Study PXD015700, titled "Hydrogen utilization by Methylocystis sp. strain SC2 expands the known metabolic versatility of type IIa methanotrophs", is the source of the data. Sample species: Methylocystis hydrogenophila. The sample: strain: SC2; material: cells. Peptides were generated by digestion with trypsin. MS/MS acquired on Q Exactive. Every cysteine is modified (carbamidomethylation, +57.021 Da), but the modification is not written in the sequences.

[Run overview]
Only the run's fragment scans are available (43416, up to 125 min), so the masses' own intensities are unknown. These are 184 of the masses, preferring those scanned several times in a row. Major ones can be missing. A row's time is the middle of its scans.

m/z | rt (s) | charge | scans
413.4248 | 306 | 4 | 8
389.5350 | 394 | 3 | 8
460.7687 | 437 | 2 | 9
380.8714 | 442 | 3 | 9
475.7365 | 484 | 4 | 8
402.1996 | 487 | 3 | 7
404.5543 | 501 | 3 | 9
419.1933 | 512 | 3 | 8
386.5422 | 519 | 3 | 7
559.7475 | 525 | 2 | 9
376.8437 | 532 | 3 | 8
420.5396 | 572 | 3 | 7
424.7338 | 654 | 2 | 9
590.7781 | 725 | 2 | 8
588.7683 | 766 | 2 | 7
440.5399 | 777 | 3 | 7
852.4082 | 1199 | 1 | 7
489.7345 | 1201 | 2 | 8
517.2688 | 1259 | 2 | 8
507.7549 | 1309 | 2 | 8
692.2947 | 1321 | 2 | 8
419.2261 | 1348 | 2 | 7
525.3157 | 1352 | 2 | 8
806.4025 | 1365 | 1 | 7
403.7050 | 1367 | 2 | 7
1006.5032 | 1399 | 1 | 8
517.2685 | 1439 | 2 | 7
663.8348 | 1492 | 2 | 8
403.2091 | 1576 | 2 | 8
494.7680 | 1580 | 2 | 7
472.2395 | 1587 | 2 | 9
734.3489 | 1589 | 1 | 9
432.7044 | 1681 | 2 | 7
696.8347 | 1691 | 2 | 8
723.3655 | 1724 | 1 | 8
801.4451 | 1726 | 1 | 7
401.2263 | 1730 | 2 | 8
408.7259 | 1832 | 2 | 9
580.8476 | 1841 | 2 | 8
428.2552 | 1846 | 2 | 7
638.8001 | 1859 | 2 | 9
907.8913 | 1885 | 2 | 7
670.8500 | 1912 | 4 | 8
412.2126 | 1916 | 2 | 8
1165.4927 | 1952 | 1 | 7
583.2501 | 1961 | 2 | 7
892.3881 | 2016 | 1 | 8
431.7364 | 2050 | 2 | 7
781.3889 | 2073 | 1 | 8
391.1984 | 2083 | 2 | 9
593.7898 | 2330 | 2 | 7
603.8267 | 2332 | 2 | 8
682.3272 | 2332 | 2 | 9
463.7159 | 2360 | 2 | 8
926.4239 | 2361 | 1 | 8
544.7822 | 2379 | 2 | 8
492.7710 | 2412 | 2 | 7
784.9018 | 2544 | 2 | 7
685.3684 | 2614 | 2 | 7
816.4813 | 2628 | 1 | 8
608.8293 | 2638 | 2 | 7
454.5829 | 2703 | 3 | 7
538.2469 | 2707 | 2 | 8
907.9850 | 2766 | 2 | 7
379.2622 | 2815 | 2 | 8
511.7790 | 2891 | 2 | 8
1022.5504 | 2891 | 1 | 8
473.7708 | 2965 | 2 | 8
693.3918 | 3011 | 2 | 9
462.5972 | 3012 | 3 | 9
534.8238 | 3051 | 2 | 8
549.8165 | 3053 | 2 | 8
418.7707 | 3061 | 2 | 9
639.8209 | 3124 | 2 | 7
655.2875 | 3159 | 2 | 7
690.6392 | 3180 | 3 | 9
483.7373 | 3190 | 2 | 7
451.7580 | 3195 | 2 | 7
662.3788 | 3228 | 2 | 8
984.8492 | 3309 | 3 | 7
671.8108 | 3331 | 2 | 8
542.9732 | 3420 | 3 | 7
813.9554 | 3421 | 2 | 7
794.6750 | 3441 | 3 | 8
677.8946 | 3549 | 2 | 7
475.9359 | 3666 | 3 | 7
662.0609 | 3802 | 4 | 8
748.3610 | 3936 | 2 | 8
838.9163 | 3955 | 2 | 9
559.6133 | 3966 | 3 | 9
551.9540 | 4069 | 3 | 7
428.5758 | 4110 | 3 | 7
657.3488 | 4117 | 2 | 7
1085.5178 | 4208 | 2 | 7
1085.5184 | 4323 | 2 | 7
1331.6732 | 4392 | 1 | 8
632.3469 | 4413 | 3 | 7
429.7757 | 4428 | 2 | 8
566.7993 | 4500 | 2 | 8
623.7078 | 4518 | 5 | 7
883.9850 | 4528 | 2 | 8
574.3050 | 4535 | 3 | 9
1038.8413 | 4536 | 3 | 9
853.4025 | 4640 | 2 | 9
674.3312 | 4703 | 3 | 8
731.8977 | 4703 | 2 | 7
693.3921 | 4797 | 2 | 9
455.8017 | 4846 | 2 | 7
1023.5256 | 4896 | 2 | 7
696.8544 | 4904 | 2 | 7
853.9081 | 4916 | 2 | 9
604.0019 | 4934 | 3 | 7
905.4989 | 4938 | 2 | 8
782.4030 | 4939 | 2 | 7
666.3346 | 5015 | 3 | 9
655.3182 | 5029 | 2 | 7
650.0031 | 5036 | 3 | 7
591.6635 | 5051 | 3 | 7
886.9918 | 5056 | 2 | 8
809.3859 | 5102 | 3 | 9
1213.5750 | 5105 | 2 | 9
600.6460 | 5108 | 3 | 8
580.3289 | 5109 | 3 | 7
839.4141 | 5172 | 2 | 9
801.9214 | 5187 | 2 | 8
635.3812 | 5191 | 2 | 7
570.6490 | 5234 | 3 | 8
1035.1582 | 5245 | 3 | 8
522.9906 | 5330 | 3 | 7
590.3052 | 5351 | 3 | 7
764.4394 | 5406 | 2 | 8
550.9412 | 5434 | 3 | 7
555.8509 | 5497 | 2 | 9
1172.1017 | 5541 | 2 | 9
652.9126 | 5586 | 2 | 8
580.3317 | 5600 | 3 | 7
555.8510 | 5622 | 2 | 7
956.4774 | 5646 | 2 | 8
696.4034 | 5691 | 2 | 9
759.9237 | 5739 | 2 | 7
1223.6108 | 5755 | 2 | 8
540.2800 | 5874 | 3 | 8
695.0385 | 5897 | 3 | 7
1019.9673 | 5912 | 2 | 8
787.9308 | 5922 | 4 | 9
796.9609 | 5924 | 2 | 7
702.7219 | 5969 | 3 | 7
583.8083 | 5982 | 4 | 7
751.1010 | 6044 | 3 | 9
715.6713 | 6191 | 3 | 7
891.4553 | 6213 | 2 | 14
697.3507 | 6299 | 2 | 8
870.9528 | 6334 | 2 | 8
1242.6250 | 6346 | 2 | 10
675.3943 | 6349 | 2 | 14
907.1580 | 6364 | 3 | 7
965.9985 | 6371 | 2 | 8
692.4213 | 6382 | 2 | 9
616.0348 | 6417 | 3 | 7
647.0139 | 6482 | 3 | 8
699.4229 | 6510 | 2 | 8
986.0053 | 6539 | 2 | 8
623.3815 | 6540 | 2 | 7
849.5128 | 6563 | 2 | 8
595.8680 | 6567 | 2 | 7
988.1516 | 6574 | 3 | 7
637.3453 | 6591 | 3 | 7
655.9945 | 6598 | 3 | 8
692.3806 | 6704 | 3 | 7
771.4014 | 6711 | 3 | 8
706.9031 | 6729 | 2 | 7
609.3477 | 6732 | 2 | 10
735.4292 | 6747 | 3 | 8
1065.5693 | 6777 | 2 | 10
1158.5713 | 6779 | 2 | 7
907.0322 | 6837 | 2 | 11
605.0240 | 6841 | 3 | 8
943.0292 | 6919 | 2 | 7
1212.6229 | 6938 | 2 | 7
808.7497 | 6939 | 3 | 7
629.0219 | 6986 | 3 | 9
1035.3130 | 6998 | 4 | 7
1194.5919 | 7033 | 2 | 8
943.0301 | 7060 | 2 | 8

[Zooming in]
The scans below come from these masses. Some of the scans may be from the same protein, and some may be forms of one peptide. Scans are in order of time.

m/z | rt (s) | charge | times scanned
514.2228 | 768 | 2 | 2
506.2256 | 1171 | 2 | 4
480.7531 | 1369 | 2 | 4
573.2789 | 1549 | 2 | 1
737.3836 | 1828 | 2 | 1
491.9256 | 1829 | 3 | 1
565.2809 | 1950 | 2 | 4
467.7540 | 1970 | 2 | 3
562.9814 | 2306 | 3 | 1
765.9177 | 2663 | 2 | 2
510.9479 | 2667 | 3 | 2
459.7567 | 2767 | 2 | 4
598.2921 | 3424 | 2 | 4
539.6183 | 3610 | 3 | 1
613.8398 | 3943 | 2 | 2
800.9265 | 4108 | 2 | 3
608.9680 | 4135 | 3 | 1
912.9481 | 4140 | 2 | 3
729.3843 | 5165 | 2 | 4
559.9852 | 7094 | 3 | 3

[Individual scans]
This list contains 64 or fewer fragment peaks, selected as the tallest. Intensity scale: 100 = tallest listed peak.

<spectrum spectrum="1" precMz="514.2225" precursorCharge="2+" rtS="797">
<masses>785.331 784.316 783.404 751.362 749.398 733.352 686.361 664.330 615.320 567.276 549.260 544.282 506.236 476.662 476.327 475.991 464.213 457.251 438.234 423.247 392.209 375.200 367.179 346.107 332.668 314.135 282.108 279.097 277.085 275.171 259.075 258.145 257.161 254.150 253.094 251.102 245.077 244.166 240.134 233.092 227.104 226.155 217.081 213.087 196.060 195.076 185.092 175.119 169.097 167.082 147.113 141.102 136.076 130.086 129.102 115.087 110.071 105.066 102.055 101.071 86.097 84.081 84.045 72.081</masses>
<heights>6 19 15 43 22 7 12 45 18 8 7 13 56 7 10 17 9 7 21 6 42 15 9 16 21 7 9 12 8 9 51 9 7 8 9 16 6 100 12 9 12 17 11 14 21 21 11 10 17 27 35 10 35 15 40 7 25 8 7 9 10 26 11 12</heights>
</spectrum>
Sequence: EM[+15.9949]SPEYQK (prob. 99%)
Source protein: proton-translocating NAD(P)(+) transhydrogenase (F7D13_11055, A0ABX6EIP5, Methylocystis rosea)
Explained peaks:
b2-18 259.075
y5 664.330
y6 751.362
y1-18 129.102
imm. Y 136.076
y1 147.113
imm. K-17 84.081
y3 438.234
y5^2+ 332.668
b3-18 346.107
y1-17 130.086
b2-64 213.087
imm. E-18 84.045
y6-18^2+ 367.179
imm. Q 101.071
y2 275.171
y2-17 258.145
y4 567.276
b2 277.085
a1 102.055
internal SPE 314.135
y2-18 257.161
y6-18 733.352

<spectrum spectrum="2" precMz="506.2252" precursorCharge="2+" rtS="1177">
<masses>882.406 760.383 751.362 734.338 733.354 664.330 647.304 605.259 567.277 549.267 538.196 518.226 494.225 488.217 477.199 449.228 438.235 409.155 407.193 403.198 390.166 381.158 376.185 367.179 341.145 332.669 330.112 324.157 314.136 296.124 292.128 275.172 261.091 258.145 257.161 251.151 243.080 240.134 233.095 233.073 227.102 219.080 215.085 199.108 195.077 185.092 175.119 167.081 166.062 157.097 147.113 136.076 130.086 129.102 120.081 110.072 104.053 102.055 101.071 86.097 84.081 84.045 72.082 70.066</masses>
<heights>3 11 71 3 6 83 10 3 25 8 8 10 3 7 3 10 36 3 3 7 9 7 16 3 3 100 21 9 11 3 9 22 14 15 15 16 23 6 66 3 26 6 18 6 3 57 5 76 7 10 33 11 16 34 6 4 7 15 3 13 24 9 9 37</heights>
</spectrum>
Against scan 1, the neutral mass is about 15.99 Da lighter. Shared peaks include scan 1's y1, y2, y3, y4, y5, y5^2+ and y6. Shifted by that mass: scan 1's b2 to 261.091.
Sequence: EMSPEYQK (prob. 99%)
Source protein: proton-translocating NAD(P)(+) transhydrogenase (F7D13_11055, A0ABX6EIP5, Methylocystis rosea)
Explained peaks:
y5^2+ 332.669
y5 664.330
internal SP-18 167.081
y6 751.362
a2 233.095
internal SP 185.092
imm. P 70.066
y3 438.235
y1-18 129.102
y1 147.113
internal PE 227.102
y4 567.277
imm. K-17 84.081
b2-18 243.080
y2 275.172
b3-18 330.112
y1-17 130.086
y6^2+ 376.185
a1 102.055
y2-17 258.145
y2-18 257.161
b2 261.091
imm. Y 136.076
internal SPE 314.136
internal PEYQ 518.226
internal SP-28 157.097
y5-17 647.304
imm. E-18 84.045
internal YQ 292.128
y5-17^2+ 324.157
internal PEY 390.166
y4-18 549.267
imm. M 104.053
internal PE-28 199.108
internal MS 219.080
y6-18 733.354
internal SPE-18 296.124
internal SPEY 477.199
y6-17 734.338
y6-18^2+ 367.179
y7 882.406
imm. Q 101.071

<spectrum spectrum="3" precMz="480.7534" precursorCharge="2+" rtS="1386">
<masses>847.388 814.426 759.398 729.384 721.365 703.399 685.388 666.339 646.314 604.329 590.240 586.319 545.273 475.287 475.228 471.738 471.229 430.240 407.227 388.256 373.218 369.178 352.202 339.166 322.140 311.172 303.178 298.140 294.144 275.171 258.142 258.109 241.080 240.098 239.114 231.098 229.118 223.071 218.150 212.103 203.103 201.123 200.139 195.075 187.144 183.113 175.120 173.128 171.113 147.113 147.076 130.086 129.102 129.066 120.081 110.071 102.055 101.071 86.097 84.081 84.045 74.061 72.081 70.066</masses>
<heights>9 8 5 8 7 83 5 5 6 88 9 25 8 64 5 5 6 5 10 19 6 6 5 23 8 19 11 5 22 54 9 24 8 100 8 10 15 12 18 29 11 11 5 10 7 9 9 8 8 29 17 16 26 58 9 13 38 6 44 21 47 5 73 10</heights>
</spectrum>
Sequence: EQVESLGAK (prob. 99%)
Source protein: proton-translocating NAD(P)(+) transhydrogenase (F7D13_11055, A0ABX6EIP5, Methylocystis rosea)
Explained peaks:
b2-18 240.098
y6 604.329
y7 703.399
imm. V 72.081
y5 475.287
internal GA 129.066
y3 275.171
imm. E-18 84.045
imm. L/I 86.097
a1 102.055
y1 147.113
y1-18 129.102
y6-18 586.319
b2 258.109
b3-18 339.166
imm. K-17 84.081
y4 388.256
y2 218.150
y1-17 130.086
internal VE 229.118
y2-17 201.123
y8-18^2+ 407.227
y3-17 258.142
y8-17 814.426
b2-17 241.080
internal LG 171.113
imm. Q 101.071
y7^2+ 352.202
y7-18 685.388
y2-18 200.139

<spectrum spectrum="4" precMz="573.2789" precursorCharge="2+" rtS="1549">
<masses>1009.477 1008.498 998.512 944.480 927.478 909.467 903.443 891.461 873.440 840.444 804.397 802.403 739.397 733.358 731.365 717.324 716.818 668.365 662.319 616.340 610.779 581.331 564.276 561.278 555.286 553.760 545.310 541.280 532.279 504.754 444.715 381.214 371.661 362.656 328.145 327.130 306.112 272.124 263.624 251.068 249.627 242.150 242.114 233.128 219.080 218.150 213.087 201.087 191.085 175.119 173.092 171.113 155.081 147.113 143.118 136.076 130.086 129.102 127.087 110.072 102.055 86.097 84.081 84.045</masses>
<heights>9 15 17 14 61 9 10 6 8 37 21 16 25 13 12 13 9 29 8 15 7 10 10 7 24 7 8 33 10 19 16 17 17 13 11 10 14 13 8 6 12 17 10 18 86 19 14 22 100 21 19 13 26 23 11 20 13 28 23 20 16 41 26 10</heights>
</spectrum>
Sequence: M[+15.9949]ASTASSLYAK (prob. 99%)
Source protein: proton-translocating NAD(P)(+) transhydrogenase (F7D13_11055, A0ABX6EIP5, Methylocystis rosea)
Explained peaks:
a2 191.085
b2 219.080
y9 927.478
imm. L/I 86.097
y8 840.444
precursor-64^2+ 541.280
y6 668.365
y1-18 129.102
imm. K-17 84.081
b2-64 155.081
y7 739.397
y1 147.113
imm. Y 136.076
y2 218.150
internal TA 173.092
y10 998.512
y3 381.214
b3 306.112
y1-17 130.086
precursor-18^2+ 564.276
b3-64 242.114
y5 581.331
y9-18 909.467

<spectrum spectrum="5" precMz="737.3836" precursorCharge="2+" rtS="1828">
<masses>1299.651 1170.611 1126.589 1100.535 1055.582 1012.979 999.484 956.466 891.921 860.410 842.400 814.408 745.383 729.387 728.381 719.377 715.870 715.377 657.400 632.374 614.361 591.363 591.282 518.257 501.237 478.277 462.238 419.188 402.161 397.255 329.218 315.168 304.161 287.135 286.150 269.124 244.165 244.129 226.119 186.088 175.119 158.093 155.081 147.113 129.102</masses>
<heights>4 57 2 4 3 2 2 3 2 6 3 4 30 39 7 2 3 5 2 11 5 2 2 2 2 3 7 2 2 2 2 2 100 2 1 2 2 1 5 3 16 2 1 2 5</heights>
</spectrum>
Sequence: ATALTRDGAVVDER (prob. 99%)
Source protein: proton-translocating NAD(P)(+) transhydrogenase (F7D13_11055, A0ABX6EIP5, Methylocystis rosea)
Explained peaks:
y2 304.161
b12 1170.611
b7 729.387
y7 745.383
y1 175.119
precursor-18^2+ 728.381
y8 860.410
b6 614.361
b3-18 226.119
b13 1299.651
y10-17 1100.535
b11 1055.582
y8-18 842.400
y1-17 158.093
y9-17 999.484
y2-17 287.135
y3-17 402.161
y4 518.257
y3 419.188
b2-18 155.081
b3 244.129
y2-18 286.150

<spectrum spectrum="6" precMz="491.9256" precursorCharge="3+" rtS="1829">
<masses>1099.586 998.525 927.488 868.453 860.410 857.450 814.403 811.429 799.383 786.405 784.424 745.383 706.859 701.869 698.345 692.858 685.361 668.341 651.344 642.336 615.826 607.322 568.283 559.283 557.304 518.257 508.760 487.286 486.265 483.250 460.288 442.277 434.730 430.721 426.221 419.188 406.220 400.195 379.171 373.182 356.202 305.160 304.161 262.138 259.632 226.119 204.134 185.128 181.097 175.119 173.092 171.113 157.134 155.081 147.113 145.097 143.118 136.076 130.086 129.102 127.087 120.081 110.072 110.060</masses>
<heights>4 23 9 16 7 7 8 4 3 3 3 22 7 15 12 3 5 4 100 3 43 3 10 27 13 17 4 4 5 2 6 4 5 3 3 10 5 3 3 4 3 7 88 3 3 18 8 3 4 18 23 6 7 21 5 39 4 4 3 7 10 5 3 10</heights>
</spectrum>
Same neutral mass as scan 5, in a different charge state and at about the same time. Recurring here: scan 5's y1, y2, y3, y4, y7 and y8.
Sequence: ATALTRDGAVVDER (prob. 99%)
Source protein: proton-translocating NAD(P)(+) transhydrogenase (F7D13_11055, A0ABX6EIP5, Methylocystis rosea)
Explained peaks:
y12^2+ 651.344
y2 304.161
y11^2+ 615.826
a2 145.097
y10^2+ 559.283
b2 173.092
y7 745.383
b2-18 155.081
b3-18 226.119
y1 175.119
y4 518.257
y13^2+ 701.869
y3 419.188
b9 857.450
y8 860.410
internal AL-28 157.134
internal AV 171.113
internal LTRD 486.265
internal AV-28 143.118
internal ALTR 442.277
y9^2+ 508.760
internal TRD 373.182
internal RDGA 400.195
y12-18^2+ 642.336
internal AL 185.128
b8 786.405
y13-18^2+ 692.858
y4^2+ 259.632

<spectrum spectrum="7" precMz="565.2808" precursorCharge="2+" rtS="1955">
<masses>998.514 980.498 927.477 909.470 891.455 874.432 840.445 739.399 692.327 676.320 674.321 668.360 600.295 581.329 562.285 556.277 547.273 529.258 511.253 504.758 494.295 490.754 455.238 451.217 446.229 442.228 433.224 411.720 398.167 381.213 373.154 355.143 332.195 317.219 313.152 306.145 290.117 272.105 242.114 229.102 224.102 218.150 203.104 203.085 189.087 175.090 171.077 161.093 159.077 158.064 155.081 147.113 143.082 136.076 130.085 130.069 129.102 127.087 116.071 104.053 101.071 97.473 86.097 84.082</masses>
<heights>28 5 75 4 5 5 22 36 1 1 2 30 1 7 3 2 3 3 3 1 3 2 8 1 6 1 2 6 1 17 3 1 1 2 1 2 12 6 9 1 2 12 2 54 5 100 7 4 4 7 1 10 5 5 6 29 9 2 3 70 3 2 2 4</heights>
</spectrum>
Against scan 4, the neutral mass is about 16.00 Da lighter. Shared peaks include scan 4's y2, y3, y5, y6, y7, y8, y9 and y10. Shifted by that mass: that scan's b2 to 203.085, b3 to 290.117.
Sequence: MASTASSLYAK (prob. 99%)
Source protein: proton-translocating NAD(P)(+) transhydrogenase (F7D13_11055, A0ABX6EIP5, Methylocystis rosea)
Explained peaks:
a2 175.090
y9 927.477
imm. M 104.053
b2 203.085
y7 739.399
y6 668.360
y10 998.514
y8 840.445
y3 381.213
b3 290.117
y2 218.150
y1 147.113
y1-18 129.102
y9-18^2+ 455.238
y5 581.329
internal ST-18 171.077
b3-18 272.105
y8-18^2+ 411.720
y1-17 130.085
y10-18 980.498
internal ST 189.087
imm. Y 136.076
internal ST-28 161.093
imm. K-17 84.082
internal AS 159.077
y9-18 909.470
y4 494.295
b4-18 373.154
y10-18^2+ 490.754
imm. L/I 86.097
precursor-18^2+ 556.277
internal SSLY 451.217

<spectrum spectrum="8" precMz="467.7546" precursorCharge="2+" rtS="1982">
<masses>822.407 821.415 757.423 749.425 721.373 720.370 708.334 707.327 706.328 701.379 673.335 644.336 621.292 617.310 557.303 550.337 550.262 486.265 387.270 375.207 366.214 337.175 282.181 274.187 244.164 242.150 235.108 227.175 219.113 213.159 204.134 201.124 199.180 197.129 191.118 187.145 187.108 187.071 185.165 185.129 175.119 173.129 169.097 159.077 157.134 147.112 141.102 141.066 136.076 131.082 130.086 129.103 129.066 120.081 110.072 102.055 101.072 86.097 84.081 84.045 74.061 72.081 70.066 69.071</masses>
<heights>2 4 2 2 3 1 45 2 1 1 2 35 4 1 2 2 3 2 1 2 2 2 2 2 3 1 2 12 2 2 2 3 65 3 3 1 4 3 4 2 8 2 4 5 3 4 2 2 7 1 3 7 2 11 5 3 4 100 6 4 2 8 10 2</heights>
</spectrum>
Sequence: LISAEM[+15.9949]VR (prob. 99%)
Source protein: proton-translocating NAD(P)(+) transhydrogenase (F7D13_11055, A0ABX6EIP5, Methylocystis rosea)
Explained peaks:
imm. L/I 86.097
a2 199.180
y6 708.334
y6-64 644.336
b2 227.175
imm. V 72.081
y1 175.119
internal SA 159.077
y5 621.292
y7 821.415
imm. E-18 84.045
y4 550.262
imm. E 102.055
internal IS 201.124
y7-64 757.423
y2 274.187
y5-64 557.303
internal IS-28 173.129
internal SA-18 141.066
y4-64 486.265
internal SA-28 131.082

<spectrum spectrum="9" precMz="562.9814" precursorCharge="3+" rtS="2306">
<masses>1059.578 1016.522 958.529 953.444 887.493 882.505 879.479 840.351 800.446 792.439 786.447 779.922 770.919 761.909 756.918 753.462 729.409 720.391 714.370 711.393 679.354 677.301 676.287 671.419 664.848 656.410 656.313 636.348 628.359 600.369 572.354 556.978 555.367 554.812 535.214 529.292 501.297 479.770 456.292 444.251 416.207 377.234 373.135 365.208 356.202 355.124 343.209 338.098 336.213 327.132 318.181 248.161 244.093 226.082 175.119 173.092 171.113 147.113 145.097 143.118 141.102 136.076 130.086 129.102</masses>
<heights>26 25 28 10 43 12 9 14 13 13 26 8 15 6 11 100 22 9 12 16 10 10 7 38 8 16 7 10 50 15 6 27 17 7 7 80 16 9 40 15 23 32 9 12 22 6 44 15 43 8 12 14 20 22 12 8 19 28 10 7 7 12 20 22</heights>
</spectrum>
Sequence: RMGAIVTATDVRPATK (prob. 99%)
Source protein: proton-translocating NAD(P)(+) transhydrogenase (F7D13_11055, A0ABX6EIP5, Methylocystis rosea)
Explained peaks:
b5 529.292
b6 628.359
y8 887.493
y6^2+ 336.213
y6 671.419
y1 147.113
y9 958.529
precursor-18^3+ 556.978
y7 786.447
y10 1059.578
b10 1016.522
b4 416.207
y1-18 129.102
b7-18^2+ 356.202
b7 729.409
y1-17 130.086
a5 501.297
b7-18 711.393
y8^2+ 444.251
b15^2+ 770.919
a6 600.369
y2 248.161
b8 800.446
b7^2+ 365.208
y15-18^2+ 756.918
b12^2+ 636.348
internal TA-28 145.097
y9^2+ 479.770
b14^2+ 720.391
internal TA 173.092
b15-18^2+ 761.909
y5 572.354
Likely interfering peptide: ENEPTVLPAR, charge 2, m/z 563.30; its peaks: y1 175.119, b2 244.093, y3 343.209, b3 373.135, y4 456.292, y6 656.410, y7 753.462, y8 882.505

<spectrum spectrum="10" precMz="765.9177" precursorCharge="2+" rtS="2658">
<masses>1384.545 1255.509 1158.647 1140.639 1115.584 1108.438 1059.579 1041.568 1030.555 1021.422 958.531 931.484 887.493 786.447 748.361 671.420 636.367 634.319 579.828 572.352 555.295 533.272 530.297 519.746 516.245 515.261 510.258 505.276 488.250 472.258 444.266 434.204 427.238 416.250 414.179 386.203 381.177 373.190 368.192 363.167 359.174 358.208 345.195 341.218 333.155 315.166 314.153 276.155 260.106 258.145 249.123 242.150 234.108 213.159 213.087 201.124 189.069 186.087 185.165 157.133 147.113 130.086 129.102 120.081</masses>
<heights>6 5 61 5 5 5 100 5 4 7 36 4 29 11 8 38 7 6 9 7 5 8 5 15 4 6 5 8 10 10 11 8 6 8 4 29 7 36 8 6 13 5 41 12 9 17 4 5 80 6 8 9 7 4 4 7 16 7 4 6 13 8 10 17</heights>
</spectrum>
Against scan 9, the neutral mass is about 156.10 Da lighter. Recurring here: that scan's y1, y5, y6, y7, y8, y9 and y10. Shifted by that mass: that scan's b4 to 260.106 (b3 here), b5 to 373.190 (b4 here), b6 to 472.258 (b5 here).
Sequence: MGAIVTATDVRPATK (prob. 99%)
Source protein: proton-translocating NAD(P)(+) transhydrogenase (F7D13_11055, A0ABX6EIP5, Methylocystis rosea)
Explained peaks:
y10 1059.579
b3 260.106
y11 1158.647
a4 345.195
y6 671.420
b4 373.190
y9 958.531
y8 887.493
b2 189.069
y1 147.113
internal GAIV 341.218
y7 786.447
a5 444.266
y1-18 129.102
b5 472.258
internal GAI 242.150
y11^2+ 579.828
y1-17 130.086
y4 416.250
y12^2+ 636.367
y5 572.352
internal VT 201.124
y10-18 1041.568
b11 1115.584
y10^2+ 530.297
y11-18 1140.639
b6-18 555.295
internal IV-28 185.165
internal IV 213.159

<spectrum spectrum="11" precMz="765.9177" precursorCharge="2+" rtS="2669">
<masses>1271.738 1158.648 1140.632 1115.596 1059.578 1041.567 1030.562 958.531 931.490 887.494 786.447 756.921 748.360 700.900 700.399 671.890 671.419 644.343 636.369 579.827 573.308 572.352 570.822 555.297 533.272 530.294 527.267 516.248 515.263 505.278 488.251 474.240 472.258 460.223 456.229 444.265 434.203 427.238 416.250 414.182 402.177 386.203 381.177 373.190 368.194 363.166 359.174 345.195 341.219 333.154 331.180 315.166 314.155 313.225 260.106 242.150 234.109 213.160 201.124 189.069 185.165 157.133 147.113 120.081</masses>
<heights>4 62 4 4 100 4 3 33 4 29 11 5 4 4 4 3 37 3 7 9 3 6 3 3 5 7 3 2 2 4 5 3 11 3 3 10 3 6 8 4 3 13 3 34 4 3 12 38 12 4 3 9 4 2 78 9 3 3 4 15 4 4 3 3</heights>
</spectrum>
The same precursor as scan 10 and at about the same time. The peaks in common include scan 10's y7, y8, y9, y10, y10^2+, y11, y11^2+ and y12^2+.
Sequence: MGAIVTATDVRPATK (prob. 99%)
Source protein: proton-translocating NAD(P)(+) transhydrogenase (F7D13_11055, A0ABX6EIP5, Methylocystis rosea)
Explained peaks:
y10 1059.578
b3 260.106
y11 1158.648
a4 345.195
y6 671.419
b4 373.190
y9 958.531
y8 887.494
b2 189.069
internal GAIV 341.219
y7 786.447
b5 472.258
a5 444.265
internal GAI 242.150
y11^2+ 579.827
y4 416.250
y12^2+ 636.369
y10^2+ 530.294
y5 572.352
y11-18 1140.632
internal VT 201.124
b11 1115.596
y10-18 1041.567
y12 1271.738
y14^2+ M+1 700.900
y14^2+ 700.399
internal IV-28 185.165
internal IV 213.160
b7 644.343
y1 147.113
y11-18^2+ 570.822
y13^2+ 671.890
b6-18 555.297
b6 573.308

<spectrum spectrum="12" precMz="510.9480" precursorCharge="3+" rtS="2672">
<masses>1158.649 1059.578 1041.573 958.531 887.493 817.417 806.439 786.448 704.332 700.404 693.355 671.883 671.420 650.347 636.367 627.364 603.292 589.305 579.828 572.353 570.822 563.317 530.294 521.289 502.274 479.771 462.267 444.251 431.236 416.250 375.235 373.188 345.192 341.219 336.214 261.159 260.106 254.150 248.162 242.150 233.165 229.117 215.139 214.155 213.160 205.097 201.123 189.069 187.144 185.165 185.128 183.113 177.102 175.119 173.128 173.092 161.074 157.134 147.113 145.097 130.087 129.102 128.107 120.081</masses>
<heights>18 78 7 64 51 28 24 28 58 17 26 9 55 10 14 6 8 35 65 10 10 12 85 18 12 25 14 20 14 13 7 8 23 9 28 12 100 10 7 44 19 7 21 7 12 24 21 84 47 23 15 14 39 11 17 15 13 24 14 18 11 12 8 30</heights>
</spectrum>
Same neutral mass as scan 10, at another charge and at about the same time. Recurring here: scan 10's y7, y8, y9, y10, y10^2+, y11, y11^2+ and y12^2+.
Sequence: MGAIVTATDVRPATK (prob. 99%)
Source protein: proton-translocating NAD(P)(+) transhydrogenase (F7D13_11055, A0ABX6EIP5, Methylocystis rosea)
Explained peaks:
b3 260.106
y10^2+ 530.294
b2 189.069
y10 1059.578
y11^2+ 579.828
y9 958.531
y6 671.420
y8 887.493
internal GAI 242.150
y6^2+ 336.214
y7 786.448
y9^2+ 479.771
internal AI-28 157.134
internal IV-28 185.165
internal VT 201.123
y8^2+ 444.251
y11 1158.649
internal TA-28 145.097
y10-18^2+ 521.289
internal VT-28 173.128
y14^2+ 700.404
internal TA 173.092
internal AI 185.128
y1 147.113
y12^2+ 636.367
internal VT-18 183.113
a2 161.074
y4 416.250
internal IV 213.160
y1-18 129.102
y1-17 130.087
y11-18^2+ 570.822
y5 572.353
internal GAIV 341.219
y13^2+ 671.883
b4 373.188
y10-18 1041.573
y2 248.162
y12-18^2+ 627.364
Likely interfering peptide: IFILHADHEQNASTSTVR, charge 4, m/z 510.51; its peaks: y1 175.119, b2 261.159, y3 375.235, y4 462.267, y5 563.317, y6 650.347

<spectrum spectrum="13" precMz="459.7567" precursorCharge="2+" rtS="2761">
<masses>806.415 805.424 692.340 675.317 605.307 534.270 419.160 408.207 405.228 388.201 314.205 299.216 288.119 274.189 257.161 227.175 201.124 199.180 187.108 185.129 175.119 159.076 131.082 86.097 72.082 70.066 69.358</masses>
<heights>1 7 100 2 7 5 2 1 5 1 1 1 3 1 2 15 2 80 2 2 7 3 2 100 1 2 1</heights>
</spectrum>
Compared with scan 8, the neutral mass is about 16.00 Da lighter. Recurring here: that scan's b2, y1 and y2. Moved by the same mass: that scan's y4 to 534.270, y5 to 605.307, y6 to 692.340, y7 to 805.424.
Sequence: LISAEMVR (prob. 99%)
Source protein: proton-translocating NAD(P)(+) transhydrogenase (F7D13_11055, A0ABX6EIP5, Methylocystis rosea)
Explained peaks:
imm. L/I 86.097
y6 692.340
a2 199.180
b2 227.175
y5 605.307
y1 175.119
y7 805.424
y4 534.270
y3 405.228
internal SA 159.076
internal SAE 288.119
y2-17 257.161
internal SA-28 131.082
internal SAEM 419.160
internal IS 201.124
y6-17 675.317
imm. V 72.082
y2 274.189
y3-17 388.201
b3 314.205

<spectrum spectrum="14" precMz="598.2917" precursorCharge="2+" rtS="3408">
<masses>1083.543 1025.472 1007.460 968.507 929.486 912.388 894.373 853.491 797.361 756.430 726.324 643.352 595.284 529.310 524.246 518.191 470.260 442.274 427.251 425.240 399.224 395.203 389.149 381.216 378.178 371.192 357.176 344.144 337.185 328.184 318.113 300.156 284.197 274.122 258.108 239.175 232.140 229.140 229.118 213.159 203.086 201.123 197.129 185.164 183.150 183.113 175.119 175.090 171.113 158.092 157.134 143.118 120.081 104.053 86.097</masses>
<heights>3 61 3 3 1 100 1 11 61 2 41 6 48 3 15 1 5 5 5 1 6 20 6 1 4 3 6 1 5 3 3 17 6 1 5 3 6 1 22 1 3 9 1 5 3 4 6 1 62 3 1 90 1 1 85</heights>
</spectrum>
Sequence: AVIDAMAEYGR (prob. 99%)
Source protein: proton-translocating NAD(P)(+) transhydrogenase (F7D13_11055, A0ABX6EIP5, Methylocystis rosea)
Explained peaks:
y8 912.388
a2 143.118
imm. L/I 86.097
b2 171.113
y7 797.361
y9 1025.472
y5 595.284
y6 726.324
internal ID 229.118
y3 395.203
internal IDA 300.156
y4 524.246
internal ID-28 201.123
b4 399.224
internal DAMA 389.149
y2 232.140
b3 284.197
y1 175.119
b5 470.260
internal VI-28 185.164
y3-17 378.178
internal AM 203.086
internal DAM 318.113
internal VID 328.184
y9-18 1007.460
y1-17 158.092
internal VI 213.159
internal AM-28 175.090
y8-18 894.373
imm. M 104.053
internal AMA 274.122
b4-18 381.216

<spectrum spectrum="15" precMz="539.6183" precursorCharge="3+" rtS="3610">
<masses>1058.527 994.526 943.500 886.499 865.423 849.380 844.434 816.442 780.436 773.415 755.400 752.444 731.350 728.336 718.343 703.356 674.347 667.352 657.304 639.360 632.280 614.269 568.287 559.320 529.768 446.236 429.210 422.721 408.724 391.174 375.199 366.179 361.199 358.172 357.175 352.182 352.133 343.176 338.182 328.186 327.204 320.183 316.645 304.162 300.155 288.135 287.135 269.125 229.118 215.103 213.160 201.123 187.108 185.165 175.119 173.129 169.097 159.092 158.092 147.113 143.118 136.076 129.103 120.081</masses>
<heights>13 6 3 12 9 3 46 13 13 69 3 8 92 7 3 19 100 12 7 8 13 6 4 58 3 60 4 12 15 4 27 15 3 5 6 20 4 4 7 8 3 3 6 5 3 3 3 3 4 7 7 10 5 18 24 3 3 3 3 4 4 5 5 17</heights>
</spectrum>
Sequence: SM[+15.9949]RPGSVIVDLAAER (prob. 99%)
Source protein: proton-translocating NAD(P)(+) transhydrogenase (F7D13_11055, A0ABX6EIP5, Methylocystis rosea)
Explained peaks:
y6 674.347
b7 731.350
y7 773.415
y4 446.236
y5 559.320
b8 844.434
y3 375.199
y1 175.119
a7 703.356
internal VI-28 185.165
b7^2+ 366.179
b6 632.280
b10 1058.527
b8-64 780.436
a8 816.442
y8 886.499
b8^2+ 422.721
b7-64 667.352
internal DL-28 201.123
internal IVD 328.186
internal VI 213.160
internal VD 215.103
b7-18^2+ 357.175
b6-18 614.269
b10-64 994.526
b6^2+ 316.645
y3-17 358.172
internal SV 187.108
y2 304.162
internal DL 229.118
b3 391.174
b6-64 568.287
y4-17 429.210
internal DLA 300.155
y7-18 755.400
y1-17 158.092
b10^2+ 529.768
internal SV-18 169.097
b9 943.500
y2-17 287.135

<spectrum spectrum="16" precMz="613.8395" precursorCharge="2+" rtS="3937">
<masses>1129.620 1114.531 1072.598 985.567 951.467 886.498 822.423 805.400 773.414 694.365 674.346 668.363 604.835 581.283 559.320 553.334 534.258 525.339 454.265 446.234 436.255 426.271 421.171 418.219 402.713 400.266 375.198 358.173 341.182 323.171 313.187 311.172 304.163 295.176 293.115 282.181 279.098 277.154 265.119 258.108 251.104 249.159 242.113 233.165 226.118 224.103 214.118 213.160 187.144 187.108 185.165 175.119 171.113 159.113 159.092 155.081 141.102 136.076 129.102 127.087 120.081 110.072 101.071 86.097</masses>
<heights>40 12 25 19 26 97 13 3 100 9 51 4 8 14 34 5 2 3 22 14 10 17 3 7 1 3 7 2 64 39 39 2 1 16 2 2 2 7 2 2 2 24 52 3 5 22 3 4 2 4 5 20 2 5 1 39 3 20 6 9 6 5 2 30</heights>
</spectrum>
Relative to scan 15, the neutral mass is about 390.17 Da lighter. Shared peaks include that scan's y1, y2, y3, y4, y5, y6, y7 and y8. Shifted by that mass: that scan's b6 to 242.113 (b3 here), b7 to 341.182 (b4 here), b8 to 454.265 (b5 here), b9 to 553.334 (b6 here), b10 to 668.363 (b7 here).
Sequence: PGSVIVDLAAER (prob. 99%)
Source protein: proton-translocating NAD(P)(+) transhydrogenase (F7D13_11055, A0ABX6EIP5, Methylocystis rosea)
Explained peaks:
y7 773.414
y8 886.498
b4 341.182
b3 242.113
y6 674.346
y11 1129.620
b4-18 323.171
a4 313.187
b2 155.081
y5 559.320
imm. L/I 86.097
y10 1072.598
b5 454.265
b3-18 224.103
y1 175.119
y9 985.567
a5 426.271
y4 446.234
b5-18 436.255
a2 127.087
precursor-18^2+ 604.835
y3 375.198
internal SV-28 159.113
internal VI-28 185.165
b6 553.334
b7 668.363
internal VI 213.160
internal SV 187.108
a3 214.118
a6 525.339
y3-17 358.173
y2 304.163

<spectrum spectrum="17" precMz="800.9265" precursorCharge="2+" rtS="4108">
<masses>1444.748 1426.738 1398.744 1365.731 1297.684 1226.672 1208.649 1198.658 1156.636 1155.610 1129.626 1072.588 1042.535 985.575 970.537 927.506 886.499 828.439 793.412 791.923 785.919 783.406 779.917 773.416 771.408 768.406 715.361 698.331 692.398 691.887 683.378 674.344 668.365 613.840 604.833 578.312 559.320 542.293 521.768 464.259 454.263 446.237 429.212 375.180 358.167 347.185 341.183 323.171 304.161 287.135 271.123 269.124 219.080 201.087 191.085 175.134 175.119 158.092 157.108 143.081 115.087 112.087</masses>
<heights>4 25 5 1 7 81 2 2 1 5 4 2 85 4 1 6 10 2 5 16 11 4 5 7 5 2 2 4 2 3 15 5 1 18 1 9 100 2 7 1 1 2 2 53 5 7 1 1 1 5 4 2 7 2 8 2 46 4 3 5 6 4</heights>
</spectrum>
Against scan 15, this peptide measures about 15.99 Da lighter. Recurring here: that scan's y1, y2, y4, y5, y6, y7 and y8. Shifted by that mass: scan 15's b3 to 375.180, b7 to 715.361, b8 to 828.439, b9 to 927.506, b10 to 1042.535.
Sequence: SMRPGSVIVDLAAER (prob. 85%); or AM[+15.9949]RPGSVIVDLAAER (prob. 10%)
More than one sequence is compatible with the scan.
Source protein: proton-translocating NAD(P)(+) transhydrogenase (F7D13_11055, A0ABX6EIP5, Methylocystis rosea)
Explained peaks, taking the likeliest candidate:
y5 559.320
b10 1042.535
b12 1226.672
b3 375.180
y1 175.119
b14 1426.738
b12^2+ 613.840
precursor-18^2+ 791.923
y13-17^2+ 683.378
y8 886.499
b11^2+ 578.312
a2 191.085
b2 219.080
a3 347.185
b10^2+ 521.768
b13 1297.684
y7 773.416
internal AA-28 115.087
b9 927.506
y3-17 358.167
b11 1155.610
y2-17 287.135
a14 1398.744
internal AA 143.081
y6 674.344
imm. R-17 112.087
y9 985.575
y1-17 158.092
b7-17 698.331
y11 1129.626
y13^2+ 691.887
y1-18 157.108
b8 828.439
y10 1072.588
b7 715.361
y4 446.237
y5-17 542.293
internal AE 201.087
y4-17 429.212
a12 1198.658
b12-18 1208.649
y2 304.161
b12-18^2+ 604.833
y13-17 1365.731
internal PGSVI 454.263
b9^2+ 464.259
internal PGSV 341.183

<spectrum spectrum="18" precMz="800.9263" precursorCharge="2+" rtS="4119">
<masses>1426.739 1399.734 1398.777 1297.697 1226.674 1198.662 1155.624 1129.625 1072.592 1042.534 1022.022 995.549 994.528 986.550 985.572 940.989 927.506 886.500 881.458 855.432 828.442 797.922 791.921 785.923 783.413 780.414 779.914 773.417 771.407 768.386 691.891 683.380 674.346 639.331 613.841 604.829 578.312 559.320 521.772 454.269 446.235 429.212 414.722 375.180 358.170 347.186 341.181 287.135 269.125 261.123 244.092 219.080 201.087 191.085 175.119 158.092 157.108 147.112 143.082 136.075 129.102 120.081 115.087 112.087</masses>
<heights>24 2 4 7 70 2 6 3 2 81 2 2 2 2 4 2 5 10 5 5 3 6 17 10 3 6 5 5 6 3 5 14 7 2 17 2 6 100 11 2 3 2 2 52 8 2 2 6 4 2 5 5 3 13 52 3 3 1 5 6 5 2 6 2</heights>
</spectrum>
The same precursor as scan 17 and at about the same time. Recurring here: scan 17's y5, y6, y7, y8, y9, y10, y11 and y13^2+.
Sequence: SMRPGSVIVDLAAER (prob. 85%); or AM[+15.9949]RPGSVIVDLAAER (prob. 10%)
More than one sequence is compatible with the scan.
Source protein: proton-translocating NAD(P)(+) transhydrogenase (F7D13_11055, A0ABX6EIP5, Methylocystis rosea)
Explained peaks, taking the likeliest candidate:
y5 559.320
b10 1042.534
b12 1226.674
y1 175.119
b3 375.180
b14 1426.739
b12^2+ 613.841
precursor-18^2+ 791.921
y13-17^2+ 683.380
a2 191.085
b10^2+ 521.772
y8 886.500
y3-17 358.170
b13 1297.697
y6 674.346
internal AA-28 115.087
y2-17 287.135
b11 1155.624
b11^2+ 578.312
y13^2+ 691.891
y7 773.417
b9 927.506
b2 219.080
internal AA 143.082
y9 985.572
y1-17 158.092
y11 1129.625
b8 828.442
internal AE 201.087
y1-18 157.108
y4 446.235
y10 1072.592
b12-18^2+ 604.829
y4-17 429.212
internal PGSVI 454.269
imm. R-17 112.087
b8^2+ 414.722
a12 1198.662
a3 347.186
internal PGSV 341.181

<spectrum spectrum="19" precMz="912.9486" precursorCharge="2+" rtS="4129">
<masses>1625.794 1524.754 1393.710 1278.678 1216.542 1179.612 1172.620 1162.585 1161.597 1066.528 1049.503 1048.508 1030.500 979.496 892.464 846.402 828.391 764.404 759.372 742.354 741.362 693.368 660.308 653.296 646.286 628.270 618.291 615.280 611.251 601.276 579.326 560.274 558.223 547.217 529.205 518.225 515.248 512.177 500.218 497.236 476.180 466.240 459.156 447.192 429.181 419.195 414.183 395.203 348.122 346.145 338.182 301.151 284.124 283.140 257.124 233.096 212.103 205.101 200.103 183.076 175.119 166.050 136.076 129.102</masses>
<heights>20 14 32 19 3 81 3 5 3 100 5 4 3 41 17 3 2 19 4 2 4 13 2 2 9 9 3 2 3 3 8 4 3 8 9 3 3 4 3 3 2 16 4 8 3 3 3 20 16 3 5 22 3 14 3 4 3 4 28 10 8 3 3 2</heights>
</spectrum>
Sequence: AQTMDVLSSQANLAGYR (prob. 99%)
Source protein: proton-translocating NAD(P)(+) transhydrogenase (F7D13_11055, A0ABX6EIP5, Methylocystis rosea)
Explained peaks:
y10 1066.528
y11 1179.612
y9 979.496
y13 1393.710
b2 200.103
b3 301.151
y3 395.203
y15 1625.794
y12 1278.678
y7 764.404
y8 892.464
y4 466.240
internal TMD 348.122
y14 1524.754
b3-18 283.140
y6 693.368
b2-17 183.076
b5-18 529.205
b6-18 628.270
b6 646.286
y5 579.326
y1 175.119
b5 547.217
internal TMDV 447.192
y2 338.182
y10-17 1049.503
y11-17 1162.585
internal TM 233.096
b7-18 741.362
b7 759.372
y10-18 1048.508
internal TM-28 205.101
internal MDV 346.145
b4-18 414.183
y11-18 1161.597
a6 618.291
imm. Y 136.076
b8 846.402
b3-17 284.124
b8-18 828.391
internal QTMD 476.180

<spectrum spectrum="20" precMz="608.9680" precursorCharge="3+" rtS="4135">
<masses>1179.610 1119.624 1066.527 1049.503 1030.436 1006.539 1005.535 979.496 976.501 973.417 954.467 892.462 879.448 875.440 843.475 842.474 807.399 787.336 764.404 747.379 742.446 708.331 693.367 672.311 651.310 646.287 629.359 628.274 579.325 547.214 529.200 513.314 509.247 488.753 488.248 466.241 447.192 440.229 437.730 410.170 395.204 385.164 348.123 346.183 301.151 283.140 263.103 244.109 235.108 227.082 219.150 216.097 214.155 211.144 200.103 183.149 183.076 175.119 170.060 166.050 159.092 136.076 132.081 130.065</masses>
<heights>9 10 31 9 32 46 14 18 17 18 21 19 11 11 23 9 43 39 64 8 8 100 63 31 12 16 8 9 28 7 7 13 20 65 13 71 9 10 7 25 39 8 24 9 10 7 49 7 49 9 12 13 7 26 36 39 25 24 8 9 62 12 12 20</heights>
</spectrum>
The same neutral mass as scan 19, at another charge and at about the same time. The peaks in common include scan 19's y4, y5, y6, y7, y8, y9, y10 and y11.
Sequence: AQTMDVLSSQANLAGYR (prob. 99%)
Source protein: proton-translocating NAD(P)(+) transhydrogenase (F7D13_11055, A0ABX6EIP5, Methylocystis rosea)
Explained peaks:
y4 466.241
y7 764.404
y6 693.367
y3 395.204
b2 200.103
y10 1066.527
y5 579.325
b2-17 183.076
y1 175.119
internal TMD 348.123
y8 892.462
y9 979.496
b6 646.287
imm. Y 136.076
y8-17 875.440
b3 301.151
y10-17 1049.503
internal TMDV 447.192
y11 1179.610
b6-18 628.274
y7-17 747.379
b3-18 283.140
b5 547.214
Likely interfering peptide: WGWDYYGNR, charge 2, m/z 608.76; its peaks: b2 244.109, y3 346.183, y4 509.247, y5 672.311, y6 787.336, y7 973.417, y8 1030.436

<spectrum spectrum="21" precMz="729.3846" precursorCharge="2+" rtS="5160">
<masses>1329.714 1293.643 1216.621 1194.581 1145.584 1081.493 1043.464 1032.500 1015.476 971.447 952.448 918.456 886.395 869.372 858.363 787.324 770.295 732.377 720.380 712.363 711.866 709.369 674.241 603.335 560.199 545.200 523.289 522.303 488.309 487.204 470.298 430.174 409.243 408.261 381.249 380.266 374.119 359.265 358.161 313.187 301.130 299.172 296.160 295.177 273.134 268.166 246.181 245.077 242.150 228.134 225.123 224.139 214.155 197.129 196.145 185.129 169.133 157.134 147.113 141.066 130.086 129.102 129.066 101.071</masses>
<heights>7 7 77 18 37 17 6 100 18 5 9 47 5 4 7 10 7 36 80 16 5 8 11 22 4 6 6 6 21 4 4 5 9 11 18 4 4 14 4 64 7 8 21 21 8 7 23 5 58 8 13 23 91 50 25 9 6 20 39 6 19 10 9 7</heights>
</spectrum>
Sequence: not identified

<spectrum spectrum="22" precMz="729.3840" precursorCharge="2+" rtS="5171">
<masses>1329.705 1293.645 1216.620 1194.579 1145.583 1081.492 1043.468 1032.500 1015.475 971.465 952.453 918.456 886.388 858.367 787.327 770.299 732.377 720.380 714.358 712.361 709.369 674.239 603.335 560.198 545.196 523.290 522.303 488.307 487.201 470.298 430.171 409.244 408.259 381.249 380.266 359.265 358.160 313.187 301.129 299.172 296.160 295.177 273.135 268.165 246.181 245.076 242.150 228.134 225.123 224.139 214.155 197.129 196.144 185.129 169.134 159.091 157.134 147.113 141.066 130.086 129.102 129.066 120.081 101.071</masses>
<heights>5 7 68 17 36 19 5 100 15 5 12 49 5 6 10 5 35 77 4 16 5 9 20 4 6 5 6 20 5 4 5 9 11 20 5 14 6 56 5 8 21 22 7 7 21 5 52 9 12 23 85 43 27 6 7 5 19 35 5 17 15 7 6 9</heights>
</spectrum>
Sequence: no peptide assigned

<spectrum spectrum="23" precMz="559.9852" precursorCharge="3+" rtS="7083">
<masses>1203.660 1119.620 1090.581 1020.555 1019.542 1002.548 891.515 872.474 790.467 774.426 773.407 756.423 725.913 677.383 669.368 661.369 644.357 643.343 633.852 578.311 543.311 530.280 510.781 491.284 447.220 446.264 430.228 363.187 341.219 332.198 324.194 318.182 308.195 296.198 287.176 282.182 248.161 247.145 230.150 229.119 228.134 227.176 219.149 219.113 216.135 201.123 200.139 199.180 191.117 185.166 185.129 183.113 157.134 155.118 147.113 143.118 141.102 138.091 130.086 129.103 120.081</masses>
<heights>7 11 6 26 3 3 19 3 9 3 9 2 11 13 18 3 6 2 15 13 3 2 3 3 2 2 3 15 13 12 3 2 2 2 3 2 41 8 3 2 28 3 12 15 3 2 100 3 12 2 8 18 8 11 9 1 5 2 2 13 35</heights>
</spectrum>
Sequence: NLLAFVETLVSKDTK (prob. 99%)
Source protein: proton-translocating NAD(P)(+) transhydrogenase (F7D13_11055, A0ABX6EIP5, Methylocystis rosea)
Explained peaks:
a2 200.139
y2 248.161
imm. F 120.081
b2 228.134
y9 1020.555
y8 891.515
y12^2+ 669.368
y3 363.187
y11^2+ 633.852
internal AF 219.113
y6 677.383
y5 578.311
b3 341.219
y1-18 129.103
internal AF-28 191.117
internal LAF 332.198
internal FV-28 219.149
y10 1119.620
y13^2+ 725.913
y1 147.113
y7 790.467
internal LA 185.129
internal LA-28 157.134
internal FV 247.145
y9-18 1002.548
y2-18 230.150
internal VSKD 430.228
y9^2+ 510.781
internal LL-28 199.180
internal LL 227.176
b3-17 324.194
internal SK 216.135
y4 491.284
internal VE 229.119
internal VE-28 201.123
y1-17 130.086
y8^2+ 446.264
internal AFV 318.182

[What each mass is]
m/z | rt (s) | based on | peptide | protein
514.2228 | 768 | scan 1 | EM[+15.9949]SPEYQK | proton-translocating NAD(P)(+) transhydrogenase (A0ABX6EIP5)
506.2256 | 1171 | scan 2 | EMSPEYQK | proton-translocating NAD(P)(+) transhydrogenase (A0ABX6EIP5)
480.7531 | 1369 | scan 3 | EQVESLGAK | proton-translocating NAD(P)(+) transhydrogenase (A0ABX6EIP5)
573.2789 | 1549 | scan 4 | M[+15.9949]ASTASSLYAK | proton-translocating NAD(P)(+) transhydrogenase (A0ABX6EIP5)
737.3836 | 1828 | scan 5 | ATALTRDGAVVDER | proton-translocating NAD(P)(+) transhydrogenase (A0ABX6EIP5)
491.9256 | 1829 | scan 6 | ATALTRDGAVVDER | proton-translocating NAD(P)(+) transhydrogenase (A0ABX6EIP5)
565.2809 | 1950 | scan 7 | MASTASSLYAK | proton-translocating NAD(P)(+) transhydrogenase (A0ABX6EIP5)
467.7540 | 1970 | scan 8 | LISAEM[+15.9949]VR | proton-translocating NAD(P)(+) transhydrogenase (A0ABX6EIP5)
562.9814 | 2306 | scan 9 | RMGAIVTATDVRPATK | proton-translocating NAD(P)(+) transhydrogenase (A0ABX6EIP5)
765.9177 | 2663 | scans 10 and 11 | MGAIVTATDVRPATK | proton-translocating NAD(P)(+) transhydrogenase (A0ABX6EIP5)
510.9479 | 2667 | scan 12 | MGAIVTATDVRPATK | proton-translocating NAD(P)(+) transhydrogenase (A0ABX6EIP5)
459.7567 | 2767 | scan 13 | LISAEMVR | proton-translocating NAD(P)(+) transhydrogenase (A0ABX6EIP5)
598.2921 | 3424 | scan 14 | AVIDAMAEYGR | proton-translocating NAD(P)(+) transhydrogenase (A0ABX6EIP5)
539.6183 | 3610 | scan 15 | SM[+15.9949]RPGSVIVDLAAER | proton-translocating NAD(P)(+) transhydrogenase (A0ABX6EIP5)
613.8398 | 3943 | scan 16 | PGSVIVDLAAER | proton-translocating NAD(P)(+) transhydrogenase (A0ABX6EIP5)
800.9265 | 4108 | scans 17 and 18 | SMRPGSVIVDLAAER | proton-translocating NAD(P)(+) transhydrogenase (A0ABX6EIP5)
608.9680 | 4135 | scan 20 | AQTMDVLSSQANLAGYR | proton-translocating NAD(P)(+) transhydrogenase (A0ABX6EIP5)
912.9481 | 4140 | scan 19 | AQTMDVLSSQANLAGYR | proton-translocating NAD(P)(+) transhydrogenase (A0ABX6EIP5)
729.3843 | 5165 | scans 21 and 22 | unknown | -
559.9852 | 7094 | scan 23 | NLLAFVETLVSKDTK | proton-translocating NAD(P)(+) transhydrogenase (A0ABX6EIP5)

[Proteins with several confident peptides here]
- Scans 1, 2, 3, 4, 5, 6, 7, 8, 9, 10, 11, 12, 13, 14, 15, 16, 17, 18, 19, 20 and 23: 12 peptides of proton-translocating NAD(P)(+) transhydrogenase (F7D13_11055, A0ABX6EIP5, Methylocystis rosea). These scans cover residues 126-153, 188-212, 233-240, 270-292, 322-347 and 360-373 of its 375 residues.